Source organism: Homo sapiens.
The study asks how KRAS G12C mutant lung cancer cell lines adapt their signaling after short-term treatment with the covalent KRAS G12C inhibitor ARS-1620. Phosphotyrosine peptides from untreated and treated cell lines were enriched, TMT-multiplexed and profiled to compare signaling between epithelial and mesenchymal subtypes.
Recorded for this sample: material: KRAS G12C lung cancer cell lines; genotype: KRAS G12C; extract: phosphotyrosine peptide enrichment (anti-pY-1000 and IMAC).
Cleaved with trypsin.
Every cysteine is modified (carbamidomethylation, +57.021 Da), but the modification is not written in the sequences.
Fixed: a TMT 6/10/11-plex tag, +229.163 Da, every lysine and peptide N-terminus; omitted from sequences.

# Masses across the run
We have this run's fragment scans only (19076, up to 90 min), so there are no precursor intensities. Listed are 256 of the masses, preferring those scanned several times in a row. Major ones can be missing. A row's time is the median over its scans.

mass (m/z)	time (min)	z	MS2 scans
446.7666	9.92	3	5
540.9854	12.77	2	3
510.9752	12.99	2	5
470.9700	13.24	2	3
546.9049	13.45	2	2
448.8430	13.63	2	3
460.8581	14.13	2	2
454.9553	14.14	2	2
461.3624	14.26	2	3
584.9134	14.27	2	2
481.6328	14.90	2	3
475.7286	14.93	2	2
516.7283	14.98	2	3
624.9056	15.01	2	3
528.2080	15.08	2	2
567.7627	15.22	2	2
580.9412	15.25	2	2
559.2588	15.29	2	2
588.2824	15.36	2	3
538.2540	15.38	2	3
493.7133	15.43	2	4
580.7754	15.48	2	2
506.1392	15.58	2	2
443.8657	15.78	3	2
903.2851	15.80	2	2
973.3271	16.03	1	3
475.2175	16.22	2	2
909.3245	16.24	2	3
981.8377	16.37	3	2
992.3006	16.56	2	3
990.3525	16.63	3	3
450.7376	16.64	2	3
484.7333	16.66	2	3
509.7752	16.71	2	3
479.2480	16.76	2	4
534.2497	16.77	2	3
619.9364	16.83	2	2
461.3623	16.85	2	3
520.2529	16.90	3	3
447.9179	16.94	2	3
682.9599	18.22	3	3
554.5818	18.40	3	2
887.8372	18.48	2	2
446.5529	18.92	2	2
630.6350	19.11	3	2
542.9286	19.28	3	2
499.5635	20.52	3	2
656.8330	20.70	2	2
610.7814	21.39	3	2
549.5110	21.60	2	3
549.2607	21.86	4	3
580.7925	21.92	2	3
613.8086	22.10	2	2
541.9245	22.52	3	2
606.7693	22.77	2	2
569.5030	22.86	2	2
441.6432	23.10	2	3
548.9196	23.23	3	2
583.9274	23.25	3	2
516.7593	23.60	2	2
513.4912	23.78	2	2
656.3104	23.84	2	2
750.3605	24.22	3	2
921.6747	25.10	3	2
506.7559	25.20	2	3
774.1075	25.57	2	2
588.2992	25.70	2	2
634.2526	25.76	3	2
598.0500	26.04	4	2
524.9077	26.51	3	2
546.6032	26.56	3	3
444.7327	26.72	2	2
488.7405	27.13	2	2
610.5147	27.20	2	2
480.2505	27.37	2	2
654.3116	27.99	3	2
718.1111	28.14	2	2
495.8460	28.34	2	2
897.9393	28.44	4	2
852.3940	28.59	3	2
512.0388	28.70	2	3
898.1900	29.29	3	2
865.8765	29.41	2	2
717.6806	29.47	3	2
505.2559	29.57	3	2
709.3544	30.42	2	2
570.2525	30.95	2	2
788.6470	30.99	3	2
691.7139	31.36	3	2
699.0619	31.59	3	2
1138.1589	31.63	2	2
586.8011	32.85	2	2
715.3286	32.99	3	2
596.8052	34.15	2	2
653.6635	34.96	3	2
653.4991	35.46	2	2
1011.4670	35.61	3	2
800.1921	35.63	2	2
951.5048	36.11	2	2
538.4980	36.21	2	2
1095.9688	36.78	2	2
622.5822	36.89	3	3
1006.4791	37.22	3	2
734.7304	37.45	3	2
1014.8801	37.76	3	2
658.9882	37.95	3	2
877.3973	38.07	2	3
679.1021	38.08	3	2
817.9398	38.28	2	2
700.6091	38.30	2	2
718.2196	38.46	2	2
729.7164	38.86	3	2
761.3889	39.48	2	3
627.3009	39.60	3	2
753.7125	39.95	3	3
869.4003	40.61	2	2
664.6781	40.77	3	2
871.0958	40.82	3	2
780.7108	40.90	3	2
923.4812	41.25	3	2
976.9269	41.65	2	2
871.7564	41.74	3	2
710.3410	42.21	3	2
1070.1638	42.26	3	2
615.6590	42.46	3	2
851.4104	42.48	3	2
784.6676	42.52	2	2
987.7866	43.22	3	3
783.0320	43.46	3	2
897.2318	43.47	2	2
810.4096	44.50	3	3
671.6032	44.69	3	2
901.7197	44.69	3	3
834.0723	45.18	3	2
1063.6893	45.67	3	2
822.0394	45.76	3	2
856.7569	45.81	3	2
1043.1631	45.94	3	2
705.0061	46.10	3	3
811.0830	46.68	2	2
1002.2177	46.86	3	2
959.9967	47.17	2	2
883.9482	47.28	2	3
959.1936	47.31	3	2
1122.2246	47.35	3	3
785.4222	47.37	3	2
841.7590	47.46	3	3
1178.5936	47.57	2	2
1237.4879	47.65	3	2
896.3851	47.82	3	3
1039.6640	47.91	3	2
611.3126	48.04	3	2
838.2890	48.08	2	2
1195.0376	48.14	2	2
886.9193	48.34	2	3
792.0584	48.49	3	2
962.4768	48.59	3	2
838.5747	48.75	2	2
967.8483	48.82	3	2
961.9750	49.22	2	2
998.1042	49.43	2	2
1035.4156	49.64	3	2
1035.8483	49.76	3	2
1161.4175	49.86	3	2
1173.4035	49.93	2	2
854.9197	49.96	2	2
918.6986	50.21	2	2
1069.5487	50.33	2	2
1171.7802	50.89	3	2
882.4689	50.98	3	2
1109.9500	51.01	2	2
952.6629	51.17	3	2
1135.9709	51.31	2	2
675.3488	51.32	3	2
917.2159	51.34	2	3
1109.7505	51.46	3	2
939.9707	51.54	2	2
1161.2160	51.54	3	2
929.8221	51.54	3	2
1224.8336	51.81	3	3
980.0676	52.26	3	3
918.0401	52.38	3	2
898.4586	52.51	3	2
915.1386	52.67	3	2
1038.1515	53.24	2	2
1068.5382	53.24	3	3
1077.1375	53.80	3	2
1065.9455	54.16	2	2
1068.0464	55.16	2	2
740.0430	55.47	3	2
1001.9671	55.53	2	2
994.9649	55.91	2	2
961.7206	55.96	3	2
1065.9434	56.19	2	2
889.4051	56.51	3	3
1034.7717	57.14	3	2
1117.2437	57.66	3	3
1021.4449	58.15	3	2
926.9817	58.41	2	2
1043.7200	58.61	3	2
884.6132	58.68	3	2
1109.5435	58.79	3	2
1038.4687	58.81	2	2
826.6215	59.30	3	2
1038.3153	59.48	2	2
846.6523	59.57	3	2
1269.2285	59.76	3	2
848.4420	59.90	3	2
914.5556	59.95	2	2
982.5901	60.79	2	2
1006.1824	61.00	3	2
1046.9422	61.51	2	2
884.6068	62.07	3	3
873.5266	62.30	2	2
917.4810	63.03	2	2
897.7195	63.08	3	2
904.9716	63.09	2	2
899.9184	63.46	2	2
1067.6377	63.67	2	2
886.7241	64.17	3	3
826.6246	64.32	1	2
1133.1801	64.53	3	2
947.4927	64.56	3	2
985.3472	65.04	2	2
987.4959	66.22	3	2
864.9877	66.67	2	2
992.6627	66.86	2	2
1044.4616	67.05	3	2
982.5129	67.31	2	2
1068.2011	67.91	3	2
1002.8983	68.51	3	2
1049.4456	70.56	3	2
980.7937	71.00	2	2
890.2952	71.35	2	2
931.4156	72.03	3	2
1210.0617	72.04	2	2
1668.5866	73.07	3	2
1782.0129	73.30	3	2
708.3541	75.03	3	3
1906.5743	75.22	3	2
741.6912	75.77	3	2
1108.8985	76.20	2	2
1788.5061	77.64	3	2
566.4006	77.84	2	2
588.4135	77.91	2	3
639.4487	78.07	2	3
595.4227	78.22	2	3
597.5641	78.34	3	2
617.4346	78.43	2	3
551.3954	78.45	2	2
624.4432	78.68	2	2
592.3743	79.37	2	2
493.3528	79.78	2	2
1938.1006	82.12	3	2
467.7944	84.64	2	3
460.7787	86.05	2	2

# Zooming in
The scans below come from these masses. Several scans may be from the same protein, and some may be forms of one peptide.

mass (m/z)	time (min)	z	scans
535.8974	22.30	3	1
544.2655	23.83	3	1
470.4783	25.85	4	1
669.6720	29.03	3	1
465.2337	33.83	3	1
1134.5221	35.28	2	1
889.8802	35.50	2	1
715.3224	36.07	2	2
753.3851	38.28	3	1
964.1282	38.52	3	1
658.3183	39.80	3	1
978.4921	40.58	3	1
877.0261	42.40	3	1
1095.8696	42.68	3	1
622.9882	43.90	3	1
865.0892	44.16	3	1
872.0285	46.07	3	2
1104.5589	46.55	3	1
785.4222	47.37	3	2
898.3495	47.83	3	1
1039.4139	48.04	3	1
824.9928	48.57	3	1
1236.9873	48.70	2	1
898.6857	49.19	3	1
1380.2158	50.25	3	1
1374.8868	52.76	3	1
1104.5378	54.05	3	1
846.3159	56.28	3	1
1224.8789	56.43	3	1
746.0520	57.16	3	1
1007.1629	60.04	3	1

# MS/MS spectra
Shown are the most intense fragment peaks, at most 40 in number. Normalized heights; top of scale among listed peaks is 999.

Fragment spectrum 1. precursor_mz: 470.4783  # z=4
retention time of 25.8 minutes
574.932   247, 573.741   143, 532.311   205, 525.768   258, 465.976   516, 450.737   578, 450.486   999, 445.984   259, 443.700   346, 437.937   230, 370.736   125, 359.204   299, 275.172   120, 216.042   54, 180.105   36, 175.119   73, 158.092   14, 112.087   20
Candidate: YRPSMEGY[Phospho]RAPSR (confidence 0.98)
Protein: Catenin delta-1 (CTNND1, O60716)
Fragment matches: 112.087 -> Imm-R-NH3 | 158.092 -> y1-NH3 | 175.119 -> y1 | 180.105 -> y3++ | 216.042 -> Imm-Y(ph) | 275.172 -> b2++ | 359.204 -> y3 | 443.700 -> y7++ | 445.984 -> parent-H3PO4++++ | 465.976 -> parent-H2O++++ | 525.768 -> b7++ | 532.311 -> b2-NH3 | 573.741 -> y9++

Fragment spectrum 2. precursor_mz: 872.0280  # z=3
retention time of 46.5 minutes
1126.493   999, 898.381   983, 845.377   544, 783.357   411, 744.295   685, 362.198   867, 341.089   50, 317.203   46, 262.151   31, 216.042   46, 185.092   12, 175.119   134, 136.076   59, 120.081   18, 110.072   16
Candidate: SMGYDDLDY[Phospho]GMMSDYGTARR picked at isotope +1 (confidence 0.60); or SMGYDDLDYGMMSDY[Phospho]GTARR picked at isotope +1 (confidence 0.15); or SMGYDDLDYGMMS[Phospho]DYGTARR picked at isotope +1 (confidence 0.10)
Protein: Catenin delta-1 (CTNND1, O60716)
Fragment matches for the leading candidate: 136.076 -> Imm-Y | 175.119 -> y1 | 216.042 -> Imm-Y(ph) | 317.203 -> b1 | 362.198 -> y6++ | 744.295 -> y12++ | 783.357 -> b5 | 898.381 -> b6 | 1126.493 -> b8

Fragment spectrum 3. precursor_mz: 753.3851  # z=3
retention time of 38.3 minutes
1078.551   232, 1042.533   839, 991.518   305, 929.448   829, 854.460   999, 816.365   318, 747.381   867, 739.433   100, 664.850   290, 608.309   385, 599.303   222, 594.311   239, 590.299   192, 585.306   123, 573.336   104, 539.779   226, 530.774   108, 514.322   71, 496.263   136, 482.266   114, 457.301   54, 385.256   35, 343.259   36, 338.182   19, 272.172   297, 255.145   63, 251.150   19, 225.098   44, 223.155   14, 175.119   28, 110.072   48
Candidate: LNGPQDHSHLLY[Phospho]STIPR picked at isotope +1 (confidence 0.99)
Protein: Catenin delta-1 (CTNND1, O60716)
Fragment matches: 110.072 -> Imm-H | 175.119 -> y1 | 223.155 -> internal-HL-CO | 225.098 -> internal-HS | 251.150 -> internal-HL | 255.145 -> y2-NH3 | 272.172 -> y2 | 338.182 -> internal-SHL | 343.259 -> b1 | 385.256 -> y3 | 457.301 -> b2 | 496.263 -> b7++ | 514.322 -> b3 | 530.774 -> b8-H2O++ | 539.779 -> b8++ | 573.336 -> y5 | 590.299 -> y9++ | 599.303 -> b9-H2O++ | 608.309 -> b9++ | 664.850 -> b10++ | 739.433 -> b5 | 747.381 -> parent-NH3+++ | 816.365 -> y6 | 854.460 -> b6 | 929.448 -> y7 | 991.518 -> b7 | 1042.533 -> y8 | 1078.551 -> b8

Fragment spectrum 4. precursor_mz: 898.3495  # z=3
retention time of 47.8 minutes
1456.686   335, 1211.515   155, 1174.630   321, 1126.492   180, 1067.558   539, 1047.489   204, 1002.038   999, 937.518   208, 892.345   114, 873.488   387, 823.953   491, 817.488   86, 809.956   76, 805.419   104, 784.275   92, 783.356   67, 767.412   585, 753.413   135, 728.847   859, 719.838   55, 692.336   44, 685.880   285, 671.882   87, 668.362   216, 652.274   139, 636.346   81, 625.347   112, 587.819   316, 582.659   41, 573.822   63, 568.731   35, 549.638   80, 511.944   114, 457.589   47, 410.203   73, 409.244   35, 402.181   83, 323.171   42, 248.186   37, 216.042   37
Candidate: SMGYDDLDY[Phospho]GMMSDY[Phospho]GTARR (confidence 0.55)
Protein: Catenin delta-1 (CTNND1, O60716), if the peptide is right
Fragment matches: 216.042 -> Imm-Y(ph) | 402.181 -> y6++ | 568.731 -> y9++ | 783.356 -> b5 | 784.275 -> y12++ | 892.345 -> parent-H2O+++ | 1126.492 -> b8

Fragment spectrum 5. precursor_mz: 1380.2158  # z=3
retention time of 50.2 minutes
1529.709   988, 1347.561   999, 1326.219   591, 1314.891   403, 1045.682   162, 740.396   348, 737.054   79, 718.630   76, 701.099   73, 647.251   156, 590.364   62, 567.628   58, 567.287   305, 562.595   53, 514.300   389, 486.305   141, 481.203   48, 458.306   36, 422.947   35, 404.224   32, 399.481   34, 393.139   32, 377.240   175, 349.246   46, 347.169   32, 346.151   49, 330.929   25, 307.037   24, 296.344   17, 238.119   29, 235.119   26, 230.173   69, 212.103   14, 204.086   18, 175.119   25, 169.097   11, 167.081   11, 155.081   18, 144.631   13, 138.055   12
Candidate: FHPEPYGLEDDQRSM[Oxidation]GY[Phospho]DDLDY[Phospho]GMMSDYGTAR picked at isotope +2 (confidence 0.25); or FHPEPYGLEDDQRSM[Oxidation]GYDDLDY[Phospho]GMMSDY[Phospho]GTAR picked at isotope +2 (confidence 0.10)
Protein: Catenin delta-1 (CTNND1, O60716), if the peptide is right
Fragment matches for the leading candidate: 175.119 -> y1 | 235.119 -> internal-HP | 349.246 -> a1 | 377.240 -> b1 | 404.224 -> y4 | 486.305 -> a2 | 514.300 -> b2 | 567.287 -> y5 | 740.396 -> b4 | 1529.709 -> b11

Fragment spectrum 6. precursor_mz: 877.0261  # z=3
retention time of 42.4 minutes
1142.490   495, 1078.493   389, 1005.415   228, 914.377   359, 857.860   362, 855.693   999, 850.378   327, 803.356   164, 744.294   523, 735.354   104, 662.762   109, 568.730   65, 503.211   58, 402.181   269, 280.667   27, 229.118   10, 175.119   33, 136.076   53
Candidate: SM[Oxidation]GYDDLDYGMMSDY[Phospho]GTARR (confidence 0.90)
Protein: Catenin delta-1 (CTNND1, O60716)
Fragment matches: 136.076 -> Imm-Y | 175.119 -> y1 | 229.118 -> internal-DL | 280.667 -> y5++ | 402.181 -> y6++ | 503.211 -> y8++ | 568.730 -> y9++ | 662.762 -> y11++ | 735.354 -> b5-CH4SO | 744.294 -> y12++ | 803.356 -> y6 | 850.378 -> b6-CH4SO | 855.693 -> parent-CH4SO+++ | 914.377 -> b6 | 1005.415 -> y8 | 1078.493 -> b8-CH4SO | 1142.490 -> b8

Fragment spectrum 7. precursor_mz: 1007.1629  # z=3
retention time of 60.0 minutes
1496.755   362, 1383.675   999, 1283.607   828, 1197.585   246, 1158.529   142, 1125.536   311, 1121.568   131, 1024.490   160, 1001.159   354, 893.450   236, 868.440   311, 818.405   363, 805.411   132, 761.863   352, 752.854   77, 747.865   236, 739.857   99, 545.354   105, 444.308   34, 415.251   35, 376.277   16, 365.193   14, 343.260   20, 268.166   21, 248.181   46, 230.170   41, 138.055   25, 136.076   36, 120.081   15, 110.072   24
Candidate: LTTPTY[Phospho]GDLNHLVSATMSGVTTCLR picked at isotope +2 (confidence 0.80); or LTT[Phospho]PTYGDLNHLVSATMSGVTTCLR picked at isotope +2 (confidence 0.05)
Protein: Tubulin beta-4B chain (TUBB4B, P68371) (or a close relative)
Fragment matches for the leading candidate: 110.072 -> Imm-H | 136.076 -> Imm-Y | 230.170 -> tag ion | 343.260 -> b1 | 365.193 -> internal-LNH | 444.308 -> b2 | 545.354 -> b3 | 752.854 -> b11-H2O++ | 761.863 -> b11++ | 818.405 -> b12++ | 893.450 -> y8 | 1024.490 -> y9 | 1125.536 -> y10 | 1158.529 -> b8 | 1283.607 -> y12

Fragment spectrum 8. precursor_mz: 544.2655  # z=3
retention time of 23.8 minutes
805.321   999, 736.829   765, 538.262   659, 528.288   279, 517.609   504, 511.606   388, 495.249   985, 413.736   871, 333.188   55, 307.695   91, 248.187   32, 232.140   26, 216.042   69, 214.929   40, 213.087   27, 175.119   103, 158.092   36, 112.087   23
Candidate: EVRPDTQY[Phospho]TGR (confidence 0.99)
Protein: 18S rRNA (guanine-N(7))-methyltransferase (BUD23, O43709)
Fragment matches: 112.087 -> Imm-R-NH3 | 158.092 -> y1-NH3 | 175.119 -> y1 | 213.087 -> internal-PD | 216.042 -> Imm-Y(ph) | 232.140 -> y2 | 307.695 -> b3++ | 333.188 -> y3 | 413.736 -> b5++ | 511.606 -> parent-H3PO4+++ | 528.288 -> b7++ | 538.262 -> parent-H2O+++ | 805.321 -> y6

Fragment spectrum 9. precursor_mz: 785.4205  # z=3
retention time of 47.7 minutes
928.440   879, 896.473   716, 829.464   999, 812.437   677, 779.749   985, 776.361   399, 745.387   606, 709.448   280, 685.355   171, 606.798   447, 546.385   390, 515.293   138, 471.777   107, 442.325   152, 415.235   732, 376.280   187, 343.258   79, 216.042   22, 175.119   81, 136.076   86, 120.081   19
Candidate: LVY[Phospho]ENINGLSIPSASGVRR (confidence 0.90)
Protein: Fibroblast growth factor receptor substrate 2 (FRS2, Q8WU20)
Fragment matches: 136.076 -> Imm-Y | 175.119 -> y1 | 216.042 -> Imm-Y(ph) | 343.258 -> b1 | 415.235 -> y8++ | 442.325 -> b2 | 471.777 -> y9++ | 515.293 -> y10++ | 685.355 -> b3 | 779.749 -> parent-NH3+++ | 812.437 -> y8-NH3 | 829.464 -> y8 | 928.440 -> b5

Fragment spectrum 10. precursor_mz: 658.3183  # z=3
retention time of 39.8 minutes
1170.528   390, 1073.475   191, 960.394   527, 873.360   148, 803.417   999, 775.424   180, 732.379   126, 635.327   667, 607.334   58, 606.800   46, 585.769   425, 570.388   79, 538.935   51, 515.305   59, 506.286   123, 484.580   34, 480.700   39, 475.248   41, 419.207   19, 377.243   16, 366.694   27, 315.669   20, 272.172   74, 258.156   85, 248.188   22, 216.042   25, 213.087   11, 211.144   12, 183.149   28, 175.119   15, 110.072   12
Candidate: FEEPAPLSY[Phospho]DSRPR (confidence 0.98)
Protein: Tight junction protein 1 (TJP1, Q07157)
Fragment matches: 175.119 -> y1 | 183.149 -> internal-PL-CO | 211.144 -> internal-PL | 216.042 -> Imm-Y(ph) | 258.156 -> y4++ | 272.172 -> y2 | 315.669 -> y5++ | 377.243 -> b1 | 480.700 -> y7++ | 506.286 -> b2 | 515.305 -> y4 | 585.769 -> y9++ | 607.334 -> a3 | 635.327 -> b3 | 732.379 -> b4 | 775.424 -> a5 | 803.417 -> b5 | 873.360 -> y6 | 960.394 -> y7 | 1073.475 -> y8 | 1170.528 -> y9

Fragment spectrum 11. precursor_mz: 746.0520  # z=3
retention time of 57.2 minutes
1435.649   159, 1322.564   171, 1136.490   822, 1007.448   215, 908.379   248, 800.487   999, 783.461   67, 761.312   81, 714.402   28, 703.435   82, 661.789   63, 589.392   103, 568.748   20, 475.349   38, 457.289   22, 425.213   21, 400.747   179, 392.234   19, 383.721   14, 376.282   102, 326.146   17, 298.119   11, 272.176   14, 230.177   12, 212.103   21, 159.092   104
Candidate: NSSY[Phospho]FVEWIPNNVK picked at isotope +1 (confidence 0.99)
Protein: Tubulin beta-4B chain (TUBB4B, P68371) (or a close relative)
Fragment matches: 159.092 -> Imm-W | 212.103 -> internal-PN | 326.146 -> internal-PNN | 376.282 -> y1 | 392.234 -> y5-NH3++ | 400.747 -> y5++ | 425.213 -> internal-PNNV | 457.289 -> y6++ | 475.349 -> y2 | 589.392 -> y3 | 703.435 -> y4 | 761.312 -> b4 | 783.461 -> y5-NH3 | 800.487 -> y5 | 908.379 -> b5 | 1007.448 -> b6 | 1136.490 -> b7 | 1322.564 -> b8 | 1435.649 -> b9

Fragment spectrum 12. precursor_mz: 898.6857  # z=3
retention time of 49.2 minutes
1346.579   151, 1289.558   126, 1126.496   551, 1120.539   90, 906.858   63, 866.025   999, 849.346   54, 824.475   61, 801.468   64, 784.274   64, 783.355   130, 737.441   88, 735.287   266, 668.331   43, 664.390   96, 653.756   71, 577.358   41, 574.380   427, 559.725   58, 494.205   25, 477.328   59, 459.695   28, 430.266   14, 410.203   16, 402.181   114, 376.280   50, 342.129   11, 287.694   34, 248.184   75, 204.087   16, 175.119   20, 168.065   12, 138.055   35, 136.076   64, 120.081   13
Candidate: SMGYDDLDYGMMS[Phospho]DY[Phospho]GTARR picked at isotope +1 (confidence 0.90); or SMGYDDLDYGMMS[Phospho]DYGT[Phospho]ARR picked at isotope +1 (confidence 0.05)
Protein: Catenin delta-1 (CTNND1, O60716)
Fragment matches for the leading candidate: 136.076 -> Imm-Y | 175.119 -> y1 | 402.181 -> y6++ | 459.695 -> y7++ | 494.205 -> y8-H3PO4++ | 559.725 -> y9-H3PO4++ | 653.756 -> y11-H3PO4++ | 668.331 -> b4 | 735.287 -> y12-H3PO4++ | 783.355 -> b5 | 784.274 -> y12++ | 849.346 -> y14-H3PO4++ | 906.858 -> y15-H3PO4++ | 1126.496 -> b8 | 1289.558 -> b9 | 1346.579 -> b10

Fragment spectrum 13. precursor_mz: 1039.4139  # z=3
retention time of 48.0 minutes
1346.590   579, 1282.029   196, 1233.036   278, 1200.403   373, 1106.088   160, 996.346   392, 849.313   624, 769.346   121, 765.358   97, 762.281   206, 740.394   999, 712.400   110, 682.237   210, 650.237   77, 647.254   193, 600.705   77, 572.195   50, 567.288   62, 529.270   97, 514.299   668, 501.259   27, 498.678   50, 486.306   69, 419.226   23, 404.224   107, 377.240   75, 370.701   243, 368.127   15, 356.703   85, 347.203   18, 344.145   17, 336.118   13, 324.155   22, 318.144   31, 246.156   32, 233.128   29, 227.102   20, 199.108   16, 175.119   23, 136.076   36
Candidate: EDDQRSMGYDDLDY[Phospho]GMM[Oxidation]SDYGTAR (confidence 0.25); or EDDQRSM[Oxidation]GYDDLDYGMMSDY[Phospho]GTAR (confidence 0.20); or EDDQRSMGYDDLDYGM[Oxidation]MSDY[Phospho]GTAR (confidence 0.10); or EDDQRSMGY[Phospho]DDLDYGMM[Oxidation]SDYGTAR (confidence 0.10)
Protein: Catenin delta-1 (CTNND1, O60716), if the peptide is right
Fragment matches for the leading candidate: 136.076 -> Imm-Y | 175.119 -> y1 | 246.156 -> y2 | 347.203 -> y3 | 404.224 -> y4 | 567.288 -> y5 | 769.346 -> y7

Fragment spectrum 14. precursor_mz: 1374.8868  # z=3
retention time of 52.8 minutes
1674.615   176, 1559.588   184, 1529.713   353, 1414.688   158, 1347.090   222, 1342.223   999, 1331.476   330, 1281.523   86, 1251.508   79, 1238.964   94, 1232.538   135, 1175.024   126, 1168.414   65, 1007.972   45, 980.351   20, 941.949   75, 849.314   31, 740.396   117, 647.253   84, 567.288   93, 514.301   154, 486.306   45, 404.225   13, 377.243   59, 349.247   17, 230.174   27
Candidate: FHPEPYGLEDDQRS[Phospho]MGYDDLDYGMMSDY[Phospho]GTAR picked at isotope +2 (confidence 0.90)
Protein: Catenin delta-1 (CTNND1, O60716)
Fragment matches: 349.247 -> a1 | 377.243 -> b1 | 404.225 -> y4 | 486.306 -> a2 | 514.301 -> b2 | 647.253 -> y5 | 740.396 -> b4 | 849.314 -> y7 | 941.949 -> b14-H3PO4++ | 980.351 -> y8 | 1168.414 -> y10 | 1175.024 -> b18-H3PO4++ | 1232.538 -> b19-H3PO4++ | 1281.523 -> b19++ | 1331.476 -> y11 | 1414.688 -> b10 | 1529.713 -> b11 | 1559.588 -> y13 | 1674.615 -> y14

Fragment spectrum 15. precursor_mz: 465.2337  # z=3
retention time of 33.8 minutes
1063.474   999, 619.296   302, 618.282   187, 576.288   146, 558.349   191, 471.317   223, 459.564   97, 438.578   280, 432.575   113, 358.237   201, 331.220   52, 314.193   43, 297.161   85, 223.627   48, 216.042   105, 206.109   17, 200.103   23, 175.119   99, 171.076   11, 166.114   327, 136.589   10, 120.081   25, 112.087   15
Candidate: QLSY[Phospho]FDRR (confidence 0.95)
Protein: Tight junction protein 1 (TJP1, Q07157)
Fragment matches: 112.087 -> Imm-R-NH3 | 120.081 -> Imm-F | 166.114 -> y2++ | 175.119 -> y1 | 216.042 -> Imm-Y(ph) | 223.627 -> y3++ | 297.161 -> y4++ | 314.193 -> y2-NH3 | 331.220 -> y2 | 432.575 -> parent-H3PO4+++ | 471.317 -> b2 | 558.349 -> b3 | 576.288 -> y4-NH3 | 1063.474 -> b6

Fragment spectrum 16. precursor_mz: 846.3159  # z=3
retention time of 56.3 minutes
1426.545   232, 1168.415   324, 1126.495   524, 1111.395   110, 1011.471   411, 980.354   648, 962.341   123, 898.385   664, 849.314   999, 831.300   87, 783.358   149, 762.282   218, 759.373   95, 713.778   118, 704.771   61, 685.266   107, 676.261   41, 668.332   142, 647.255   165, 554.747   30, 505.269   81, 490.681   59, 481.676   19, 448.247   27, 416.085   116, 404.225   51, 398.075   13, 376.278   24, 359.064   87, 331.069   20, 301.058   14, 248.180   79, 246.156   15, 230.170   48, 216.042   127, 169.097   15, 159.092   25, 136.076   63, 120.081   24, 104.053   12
Candidate: SMGYDDLDY[Phospho]GMMSDY[Phospho]GTAR (confidence 0.99)
Protein: Catenin delta-1 (CTNND1, O60716)
Fragment matches: 104.053 -> Imm-M | 136.076 -> Imm-Y | 216.042 -> Imm-Y(ph) | 230.170 -> tag ion | 246.156 -> y2 | 301.058 -> internal-Y[Phospho]G | 331.069 -> internal-DY[Phospho]-CO | 359.064 -> internal-DY[Phospho] | 404.225 -> y4 | 416.085 -> internal-DY[Phospho]G | 448.247 -> b2 | 481.676 -> y8-H2O++ | 490.681 -> y8++ | 505.269 -> b3 | 647.255 -> y5 | 668.332 -> b4 | 762.282 -> y6 | 783.358 -> b5 | 831.300 -> y7-H2O | 849.314 -> y7 | 898.385 -> b6 | 962.341 -> y8-H2O | 980.354 -> y8 | 1011.471 -> b7 | 1111.395 -> y9 | 1126.495 -> b8 | 1168.415 -> y10 | 1426.545 -> b10

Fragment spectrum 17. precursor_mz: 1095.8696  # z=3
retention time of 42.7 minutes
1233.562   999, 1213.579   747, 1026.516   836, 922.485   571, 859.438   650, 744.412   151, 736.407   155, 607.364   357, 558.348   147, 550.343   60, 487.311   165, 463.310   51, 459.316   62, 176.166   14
Candidate: TGVAGEDMQDNSGTY[Phospho]GKIWEGSSK picked at isotope +1 (confidence 0.45); or TGVAGEDMQDNS[Phospho]GTYGKIWEGSSK picked at isotope +1 (confidence 0.30); or TGVAGEDMQDNSGT[Phospho]YGKIWEGSSK picked at isotope +1 (confidence 0.15)
Protein: Protein kinase C delta type (PRKCD, Q05655)
Fragment matches for the leading candidate: 459.316 -> a3 | 463.310 -> y2 | 487.311 -> b3 | 550.343 -> y3 | 558.348 -> b4 | 607.364 -> y4 | 736.407 -> y5 | 744.412 -> b6 | 859.438 -> b7 | 922.485 -> y6 | 1026.516 -> y14++ | 1213.579 -> y17++ | 1233.562 -> b10

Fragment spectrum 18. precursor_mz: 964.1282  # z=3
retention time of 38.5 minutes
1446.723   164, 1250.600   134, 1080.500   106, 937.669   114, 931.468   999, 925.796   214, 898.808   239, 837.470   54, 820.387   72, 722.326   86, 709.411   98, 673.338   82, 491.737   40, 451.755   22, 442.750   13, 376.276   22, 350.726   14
Candidate: ASRRS[Phospho]DSASSEPVGIY[Phospho]QGFEK picked at isotope +1 (confidence 0.60); or AS[Phospho]RRSDSASSEPVGIY[Phospho]QGFEK picked at isotope +1 (confidence 0.15); or ASRRSDSAS[Phospho]SEPVGIY[Phospho]QGFEK picked at isotope +1 (confidence 0.05)
Protein: Protein kinase C delta type (PRKCD, Q05655), if the peptide is right
Fragment matches for the leading candidate: 350.726 -> b4++ | 376.276 -> y1 | 442.750 -> b6-H3PO4++ | 491.737 -> b6++ | 673.338 -> b11-H3PO4++ | 709.411 -> y4 | 722.326 -> b11++ | 820.387 -> b13++ | 837.470 -> y5 | 1080.500 -> y6 | 1250.600 -> y8 | 1446.723 -> y10

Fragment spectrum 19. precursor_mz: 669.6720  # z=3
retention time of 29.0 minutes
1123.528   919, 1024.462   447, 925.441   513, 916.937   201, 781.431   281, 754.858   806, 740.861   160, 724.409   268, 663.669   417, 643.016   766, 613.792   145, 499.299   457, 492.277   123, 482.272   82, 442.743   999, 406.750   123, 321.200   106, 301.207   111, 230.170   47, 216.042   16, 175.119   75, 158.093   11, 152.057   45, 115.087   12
Candidate: APSRQDVY[Phospho]GPQPQVR (confidence 0.99)
Protein: Catenin delta-1 (CTNND1, O60716)
Fragment matches: 158.093 -> y1-NH3 | 175.119 -> y1 | 216.042 -> Imm-Y(ph) | 230.170 -> tag ion | 301.207 -> b1 | 321.200 -> b4++ | 442.743 -> b6++ | 482.272 -> y4-NH3 | 492.277 -> b7++ | 499.299 -> y4 | 613.792 -> b8++ | 663.669 -> parent-H2O+++ | 724.409 -> y6 | 754.858 -> b11++ | 781.431 -> y7 | 1024.462 -> y8 | 1123.528 -> y9

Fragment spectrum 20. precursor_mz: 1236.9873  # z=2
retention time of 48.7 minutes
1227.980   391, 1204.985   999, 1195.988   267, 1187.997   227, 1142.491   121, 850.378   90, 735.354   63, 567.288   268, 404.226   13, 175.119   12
Candidate: SM[Oxidation]GYDDLDY[Phospho]GMMSDYGTAR (confidence 0.55)
Protein: Catenin delta-1 (CTNND1, O60716), if the peptide is right
Fragment matches: 175.119 -> y1 | 404.226 -> y4 | 567.288 -> y5 | 735.354 -> b5-CH4SO | 850.378 -> b6-CH4SO | 1142.491 -> b8 | 1187.997 -> parent-H3PO4++ | 1204.985 -> parent-CH4SO++ | 1227.980 -> parent-H2O++

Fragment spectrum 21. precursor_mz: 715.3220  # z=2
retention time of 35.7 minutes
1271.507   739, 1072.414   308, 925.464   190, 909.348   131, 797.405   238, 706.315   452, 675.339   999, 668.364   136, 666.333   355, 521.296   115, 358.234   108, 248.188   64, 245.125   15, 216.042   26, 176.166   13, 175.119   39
Candidate: QYFEQY[Phospho]SR (confidence 0.99)
Protein: Tight junction protein 1 (TJP1, Q07157)
Fragment matches: 175.119 -> y1 | 216.042 -> Imm-Y(ph) | 245.125 -> y2-NH3 | 358.234 -> b1 | 521.296 -> b2 | 666.333 -> parent-H3PO4++ | 668.364 -> b3 | 706.315 -> parent-H2O++ | 797.405 -> b4 | 909.348 -> y6 | 925.464 -> b5 | 1072.414 -> y7

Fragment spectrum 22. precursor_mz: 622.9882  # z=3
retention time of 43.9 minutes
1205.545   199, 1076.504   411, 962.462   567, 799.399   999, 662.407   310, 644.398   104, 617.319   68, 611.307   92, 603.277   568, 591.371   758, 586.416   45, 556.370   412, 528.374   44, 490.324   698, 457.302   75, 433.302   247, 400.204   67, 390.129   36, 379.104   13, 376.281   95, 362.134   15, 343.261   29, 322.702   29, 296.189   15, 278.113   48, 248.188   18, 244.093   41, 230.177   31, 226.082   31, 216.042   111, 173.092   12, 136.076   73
Candidate: INVY[Phospho]YNEATGGK (confidence 0.99)
Protein: Tubulin beta-4B chain (TUBB4B, P68371)
Fragment matches: 136.076 -> Imm-Y | 173.092 -> internal-AT | 216.042 -> Imm-Y(ph) | 226.082 -> internal-NE-H2O | 244.093 -> internal-NE | 278.113 -> internal-YN | 296.189 -> y4++ | 322.702 -> y5-H2O++ | 343.261 -> b1 | 376.281 -> y1 | 433.302 -> y2 | 457.302 -> b2 | 490.324 -> y3 | 528.374 -> a3 | 556.370 -> b3 | 591.371 -> y4 | 617.319 -> parent-NH3+++ | 644.398 -> y5-H2O | 662.407 -> y5 | 799.399 -> b4 | 962.462 -> b5 | 1076.504 -> b6 | 1205.545 -> b7

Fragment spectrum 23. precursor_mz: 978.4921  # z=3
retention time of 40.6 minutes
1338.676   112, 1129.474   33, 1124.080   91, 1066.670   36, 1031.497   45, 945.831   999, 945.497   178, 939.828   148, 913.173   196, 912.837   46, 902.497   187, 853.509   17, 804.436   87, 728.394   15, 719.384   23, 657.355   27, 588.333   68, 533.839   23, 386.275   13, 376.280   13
Candidate: RSDS[Phospho]ASSEPVGIY[Phospho]QGFEKK picked at isotope +1 (confidence 0.50); or RSDSAS[Phospho]SEPVGIY[Phospho]QGFEKK picked at isotope +1 (confidence 0.35); or RSDSASS[Phospho]EPVGIY[Phospho]QGFEKK picked at isotope +1 (confidence 0.15)
Protein: Protein kinase C delta type (PRKCD, Q05655)
Fragment matches for the leading candidate: 376.280 -> y1 | 386.275 -> b1 | 533.839 -> y5++ | 588.333 -> b3 | 657.355 -> b4-H3PO4 | 719.384 -> y7++ | 728.394 -> b5-H3PO4 | 804.436 -> y9++ | 902.497 -> y11++ | 945.497 -> parent-H3PO4+++ | 945.831 -> parent-H3PO4+++ isotope | 1031.497 -> b8-H3PO4 | 1066.670 -> y5 | 1124.080 -> y16-H3PO4++ | 1129.474 -> b8

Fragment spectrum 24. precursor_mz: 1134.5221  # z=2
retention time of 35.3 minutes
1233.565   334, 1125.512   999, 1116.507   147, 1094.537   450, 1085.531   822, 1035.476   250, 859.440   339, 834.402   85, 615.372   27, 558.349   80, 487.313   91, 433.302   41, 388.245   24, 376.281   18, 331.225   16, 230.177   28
Candidate: TGVAGEDMQDNSGTY[Phospho]GK (confidence 0.98)
Protein: Protein kinase C delta type (PRKCD, Q05655)
Fragment matches: 331.225 -> b1 | 376.281 -> y1 | 388.245 -> b2 | 433.302 -> y2 | 487.313 -> b3 | 558.349 -> b4 | 615.372 -> b5 | 834.402 -> y5 | 859.440 -> b7 | 1035.476 -> y7 | 1085.531 -> parent-H3PO4++ | 1125.512 -> parent-H2O++ | 1233.565 -> b10

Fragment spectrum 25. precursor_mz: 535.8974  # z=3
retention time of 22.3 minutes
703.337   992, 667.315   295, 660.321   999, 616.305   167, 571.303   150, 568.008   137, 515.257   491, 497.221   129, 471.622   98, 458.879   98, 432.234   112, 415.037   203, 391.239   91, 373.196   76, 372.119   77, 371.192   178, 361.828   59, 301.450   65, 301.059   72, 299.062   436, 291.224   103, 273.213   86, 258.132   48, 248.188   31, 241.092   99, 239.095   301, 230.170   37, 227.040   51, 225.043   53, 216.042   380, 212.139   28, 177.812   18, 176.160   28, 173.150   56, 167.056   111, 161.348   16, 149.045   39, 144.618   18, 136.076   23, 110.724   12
Candidate: SDNNY[Phospho]STPNER (confidence 0.95)
Protein: a variant or close relative of Catenin delta-1 (CTNND1, O60716)
Fragment matches: 136.076 -> Imm-Y | 216.042 -> Imm-Y(ph) | 230.170 -> tag ion | 258.132 -> y4++ | 432.234 -> b2 | 515.257 -> y4 | 616.305 -> y5 | 660.321 -> b4 | 703.337 -> y6

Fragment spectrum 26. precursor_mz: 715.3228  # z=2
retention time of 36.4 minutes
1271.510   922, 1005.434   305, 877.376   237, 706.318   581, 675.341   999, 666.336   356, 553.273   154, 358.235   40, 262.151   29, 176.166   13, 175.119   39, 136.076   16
Candidate: QY[Phospho]FEQYSR (confidence 0.99)
Protein: Tight junction protein 1 (TJP1, Q07157)
Fragment matches: 136.076 -> Imm-Y | 175.119 -> y1 | 262.151 -> y2 | 358.235 -> b1 | 553.273 -> y4 | 666.336 -> parent-H3PO4++ | 706.318 -> parent-H2O++ | 877.376 -> b4 | 1005.434 -> b5

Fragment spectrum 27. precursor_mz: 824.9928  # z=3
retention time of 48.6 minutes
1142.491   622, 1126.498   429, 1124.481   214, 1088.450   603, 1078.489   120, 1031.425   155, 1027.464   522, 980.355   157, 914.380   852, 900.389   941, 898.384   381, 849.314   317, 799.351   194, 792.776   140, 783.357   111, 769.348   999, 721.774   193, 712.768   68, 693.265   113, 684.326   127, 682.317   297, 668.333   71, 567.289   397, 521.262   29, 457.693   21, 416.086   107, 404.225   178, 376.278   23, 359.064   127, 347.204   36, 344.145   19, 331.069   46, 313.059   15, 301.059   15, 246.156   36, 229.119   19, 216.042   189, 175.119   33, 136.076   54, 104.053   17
Against scan 6, the neutral mass is about 156.10 Da lighter. Shared peaks include that scan's b6, b8 and y1.
Candidate: SM[Oxidation]GYDDLDY[Phospho]GMMSDYGTAR (confidence 0.99)
Protein: Catenin delta-1 (CTNND1, O60716)
Fragment matches: 104.053 -> Imm-M | 136.076 -> Imm-Y | 175.119 -> y1 | 216.042 -> Imm-Y(ph) | 229.119 -> internal-DL | 246.156 -> y2 | 301.059 -> internal-Y[Phospho]G | 331.069 -> internal-DY[Phospho]-CO | 344.145 -> internal-DDL | 347.204 -> y3 | 359.064 -> internal-DY[Phospho] | 404.225 -> y4 | 416.086 -> internal-DY[Phospho]G | 521.262 -> b3 | 567.289 -> y5 | 682.317 -> y6 | 684.326 -> b4 | 769.348 -> y7 | 799.351 -> b5 | 900.389 -> y8 | 914.380 -> b6 | 1027.464 -> b7 | 1031.425 -> y9 | 1078.489 -> b8-CH4SO | 1088.450 -> y10 | 1124.481 -> b8-H2O | 1142.491 -> b8

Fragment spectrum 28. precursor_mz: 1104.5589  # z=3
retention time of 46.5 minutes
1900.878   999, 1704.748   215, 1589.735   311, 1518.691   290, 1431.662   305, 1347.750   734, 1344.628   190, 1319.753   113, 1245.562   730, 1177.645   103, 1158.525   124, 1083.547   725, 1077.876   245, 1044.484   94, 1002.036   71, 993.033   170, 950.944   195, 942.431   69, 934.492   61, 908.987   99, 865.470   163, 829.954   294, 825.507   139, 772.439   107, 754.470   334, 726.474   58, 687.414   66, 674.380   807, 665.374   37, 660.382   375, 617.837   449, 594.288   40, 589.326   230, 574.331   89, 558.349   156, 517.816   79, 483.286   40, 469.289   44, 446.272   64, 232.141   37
Candidate: TVQPVAM[Oxidation]GPDGLPVDASSVSNNY[Phospho]IQTLGR (confidence 0.90)
Protein: Catenin delta-1 (CTNND1, O60716)
Fragment matches: 232.141 -> y2 | 446.272 -> y4 | 558.349 -> b3 | 574.331 -> y5 | 687.414 -> y6 | 726.474 -> a5 | 754.470 -> b5 | 825.507 -> b6 | 942.431 -> y17-NH3++ | 950.944 -> y17++ | 1044.484 -> y8 | 1158.525 -> y9 | 1177.645 -> b10-CH4SO | 1245.562 -> y10 | 1344.628 -> y11 | 1347.750 -> b12-CH4SO | 1431.662 -> y12 | 1518.691 -> y13 | 1589.735 -> y14 | 1704.748 -> y15 | 1900.878 -> y17

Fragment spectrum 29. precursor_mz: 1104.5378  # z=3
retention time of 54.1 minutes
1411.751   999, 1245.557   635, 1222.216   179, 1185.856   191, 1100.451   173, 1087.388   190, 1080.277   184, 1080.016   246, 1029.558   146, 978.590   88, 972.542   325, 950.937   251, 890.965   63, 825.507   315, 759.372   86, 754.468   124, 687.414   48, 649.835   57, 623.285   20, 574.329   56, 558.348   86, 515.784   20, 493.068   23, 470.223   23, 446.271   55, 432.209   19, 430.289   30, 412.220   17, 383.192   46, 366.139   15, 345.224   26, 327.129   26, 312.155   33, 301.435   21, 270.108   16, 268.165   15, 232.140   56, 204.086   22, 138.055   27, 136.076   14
The same precursor as scan 28, but 8 min later. The peaks in common include that scan's b5, b6, y2, y4, y5, y6, y10 and y17++.
Candidate: TVQPVAM[Oxidation]GPDGLPVDASSVSNNY[Phospho]IQTLGR (confidence 0.85)
Protein: Catenin delta-1 (CTNND1, O60716)
Fragment matches: 136.076 -> Imm-Y | 232.140 -> y2 | 268.165 -> internal-PVA | 270.108 -> internal-GPD | 312.155 -> internal-PVD | 327.129 -> internal-GPDG | 345.224 -> y3 | 383.192 -> internal-PDGL | 430.289 -> b2 | 446.271 -> y4 | 470.223 -> internal-PVDAS | 558.348 -> b3 | 574.329 -> y5 | 623.285 -> y10++ | 687.414 -> y6 | 754.468 -> b5 | 825.507 -> b6 | 950.937 -> y17++ | 972.542 -> b7 | 1029.558 -> b8 | 1245.557 -> y10 | 1411.751 -> b12

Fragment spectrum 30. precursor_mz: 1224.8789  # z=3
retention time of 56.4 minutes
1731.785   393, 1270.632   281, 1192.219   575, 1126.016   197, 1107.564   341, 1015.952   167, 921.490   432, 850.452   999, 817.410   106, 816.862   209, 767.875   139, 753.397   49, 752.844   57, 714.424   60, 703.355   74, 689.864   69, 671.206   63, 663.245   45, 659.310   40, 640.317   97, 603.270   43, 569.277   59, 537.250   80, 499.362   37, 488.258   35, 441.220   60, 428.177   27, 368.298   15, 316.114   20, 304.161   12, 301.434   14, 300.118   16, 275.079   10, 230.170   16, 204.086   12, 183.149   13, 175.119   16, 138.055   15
Candidate: LRS[Phospho]YEDMIGEEVPSDQY[Phospho]YWAPLAQHER picked at isotope +1 (confidence 0.80); or LRS[Phospho]YEDMIGEEVPS[Phospho]DQYYWAPLAQHER picked at isotope +1 (confidence 0.10)
Protein: Catenin delta-1 (CTNND1, O60716)
Fragment matches for the leading candidate: 175.119 -> y1 | 230.170 -> tag ion | 300.118 -> internal-PSD | 304.161 -> y2 | 316.114 -> internal-GEE | 428.177 -> internal-PSDQ | 441.220 -> y3 | 488.258 -> b6-H3PO4++ | 537.250 -> b6++ | 569.277 -> y4 | 640.317 -> y5 | 659.310 -> b8++ | 671.206 -> internal-PSDQY[Phospho] | 703.355 -> b10-H3PO4++ | 753.397 -> y6 | 767.875 -> b11-H3PO4++ | 816.862 -> b11++ | 817.410 -> b12-H3PO4++ | 850.452 -> y7 | 921.490 -> y8 | 1015.952 -> b15++ | 1107.564 -> y9 | 1270.632 -> y10 | 1731.785 -> b12

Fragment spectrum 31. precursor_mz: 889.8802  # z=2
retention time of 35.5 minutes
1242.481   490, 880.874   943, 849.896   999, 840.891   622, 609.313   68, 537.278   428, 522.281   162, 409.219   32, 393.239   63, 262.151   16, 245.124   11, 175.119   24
Candidate: YESSSY[Phospho]TDQFSR (confidence 0.75); or YESS[Phospho]SYTDQFSR (confidence 0.10); or YESSS[Phospho]YTDQFSR (confidence 0.10)
Protein: Tight junction protein 1 (TJP1, Q07157)
Fragment matches for the leading candidate: 175.119 -> y1 | 245.124 -> y2-NH3 | 262.151 -> y2 | 393.239 -> b1 | 409.219 -> y3 | 522.281 -> b2 | 537.278 -> y4 | 609.313 -> b3 | 840.891 -> parent-H3PO4++ | 880.874 -> parent-H2O++ | 1242.481 -> b8

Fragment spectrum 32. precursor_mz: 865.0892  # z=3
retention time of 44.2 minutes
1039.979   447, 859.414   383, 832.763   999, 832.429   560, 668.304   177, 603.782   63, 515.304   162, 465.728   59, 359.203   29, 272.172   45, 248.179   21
Candidate: GY[Phospho]FPRFEEPAPLSYDSRPR (confidence 0.90)
Protein: Tight junction protein 1 (TJP1, Q07157)
Fragment matches: 272.172 -> y2 | 465.728 -> b5++ | 515.304 -> y4 | 603.782 -> b7++ | 668.304 -> b8++ | 832.429 -> parent-H3PO4+++ | 832.763 -> parent-H3PO4+++ isotope | 859.414 -> parent-NH3+++ | 1039.979 -> b15++

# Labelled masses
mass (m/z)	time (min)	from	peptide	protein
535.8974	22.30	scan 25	SDNNY[Phospho]STPNER	a variant or close relative of CTNND1
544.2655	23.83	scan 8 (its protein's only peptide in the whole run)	EVRPDTQY[Phospho]TGR	BUD23 (rests on one peptide)
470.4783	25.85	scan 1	YRPSMEGY[Phospho]RAPSR	CTNND1
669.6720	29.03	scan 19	APSRQDVY[Phospho]GPQPQVR	CTNND1
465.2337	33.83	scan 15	QLSY[Phospho]FDRR	TJP1
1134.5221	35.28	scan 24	TGVAGEDMQDNSGTY[Phospho]GK	PRKCD
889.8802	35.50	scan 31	YESSSY[Phospho]TDQFSR (site uncertain)	TJP1
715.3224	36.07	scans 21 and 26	QY[Phospho]FEQYSR	TJP1
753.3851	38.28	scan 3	LNGPQDHSHLLY[Phospho]STIPR picked at isotope +1	CTNND1
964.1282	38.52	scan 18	ASRRS[Phospho]DSASSEPVGIY[Phospho]QGFEK picked at isotope +1 (uncertain)	PRKCD, if the peptide is right
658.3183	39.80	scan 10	FEEPAPLSY[Phospho]DSRPR	TJP1
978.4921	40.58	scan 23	RSDS[Phospho]ASSEPVGIY[Phospho]QGFEKK picked at isotope +1 (site uncertain)	PRKCD
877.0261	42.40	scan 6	SM[Oxidation]GYDDLDYGMMSDY[Phospho]GTARR	CTNND1
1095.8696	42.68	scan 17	TGVAGEDMQDNSGTY[Phospho]GKIWEGSSK picked at isotope +1 (site uncertain)	PRKCD
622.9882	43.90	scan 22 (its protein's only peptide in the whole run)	INVY[Phospho]YNEATGGK	TUBB4B (rests on one peptide)
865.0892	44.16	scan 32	GY[Phospho]FPRFEEPAPLSYDSRPR	TJP1
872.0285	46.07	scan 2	SMGYDDLDY[Phospho]GMMSDYGTARR picked at isotope +1 (site uncertain)	CTNND1
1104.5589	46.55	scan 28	TVQPVAM[Oxidation]GPDGLPVDASSVSNNY[Phospho]IQTLGR	CTNND1
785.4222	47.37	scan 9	LVY[Phospho]ENINGLSIPSASGVRR	FRS2
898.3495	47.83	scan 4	SMGYDDLDY[Phospho]GMMSDY[Phospho]GTARR (uncertain)	CTNND1, if the peptide is right
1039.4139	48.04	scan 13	EDDQRSMGYDDLDY[Phospho]GMM[Oxidation]SDYGTAR (only a guess)	CTNND1, if the peptide is right
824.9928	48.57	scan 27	SM[Oxidation]GYDDLDY[Phospho]GMMSDYGTAR	CTNND1
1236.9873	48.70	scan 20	SM[Oxidation]GYDDLDY[Phospho]GMMSDYGTAR (uncertain)	CTNND1, if the peptide is right
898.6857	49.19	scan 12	SMGYDDLDYGMMS[Phospho]DY[Phospho]GTARR picked at isotope +1 (site uncertain)	CTNND1
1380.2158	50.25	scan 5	FHPEPYGLEDDQRSM[Oxidation]GY[Phospho]DDLDY[Phospho]GMMSDYGTAR picked at isotope +2 (only a guess)	CTNND1, if the peptide is right
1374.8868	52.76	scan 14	FHPEPYGLEDDQRS[Phospho]MGYDDLDYGMMSDY[Phospho]GTAR picked at isotope +2	CTNND1
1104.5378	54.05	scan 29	TVQPVAM[Oxidation]GPDGLPVDASSVSNNY[Phospho]IQTLGR	CTNND1
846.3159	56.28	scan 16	SMGYDDLDY[Phospho]GMMSDY[Phospho]GTAR	CTNND1
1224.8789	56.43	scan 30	LRS[Phospho]YEDMIGEEVPSDQY[Phospho]YWAPLAQHER picked at isotope +1 (site uncertain)	CTNND1
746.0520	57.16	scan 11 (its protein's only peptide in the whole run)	NSSY[Phospho]FVEWIPNNVK picked at isotope +1	TUBB4B (or a close relative) (rests on one peptide)
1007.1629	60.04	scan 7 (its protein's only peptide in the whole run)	LTTPTY[Phospho]GDLNHLVSATMSGVTTCLR picked at isotope +2 (site uncertain)	TUBB4B (or a close relative) (rests on one peptide)

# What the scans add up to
- Scans 1, 2, 3, 6, 12, 14, 16, 19, 25, 27, 28, 29 and 30: 9 peptides of Catenin delta-1 (CTNND1, O60716) or of its close relatives. Scans 4, 5, 13 and 20 may belong here too.
- Scans 7, 11 and 22: 3 peptides of Tubulin beta-4B chain (TUBB4B, P68371). These scans cover residues 47-58, 217-241 and 337-350 of its 445 residues. 2 of the peptides could also come from a close relative.
- Scans 10, 15, 21, 26, 31 and 32: 5 peptides of Tight junction protein 1 (TJP1, Q07157). These scans cover residues 1061-1072, 1127-1145, 1190-1197 and 1358-1365 of its 1748 residues.
- Scans 17, 23 and 24: 3 peptides of Protein kinase C delta type (PRKCD, Q05655). These scans cover residues 301-343 of its 676 residues. Scan 18 may belong here too.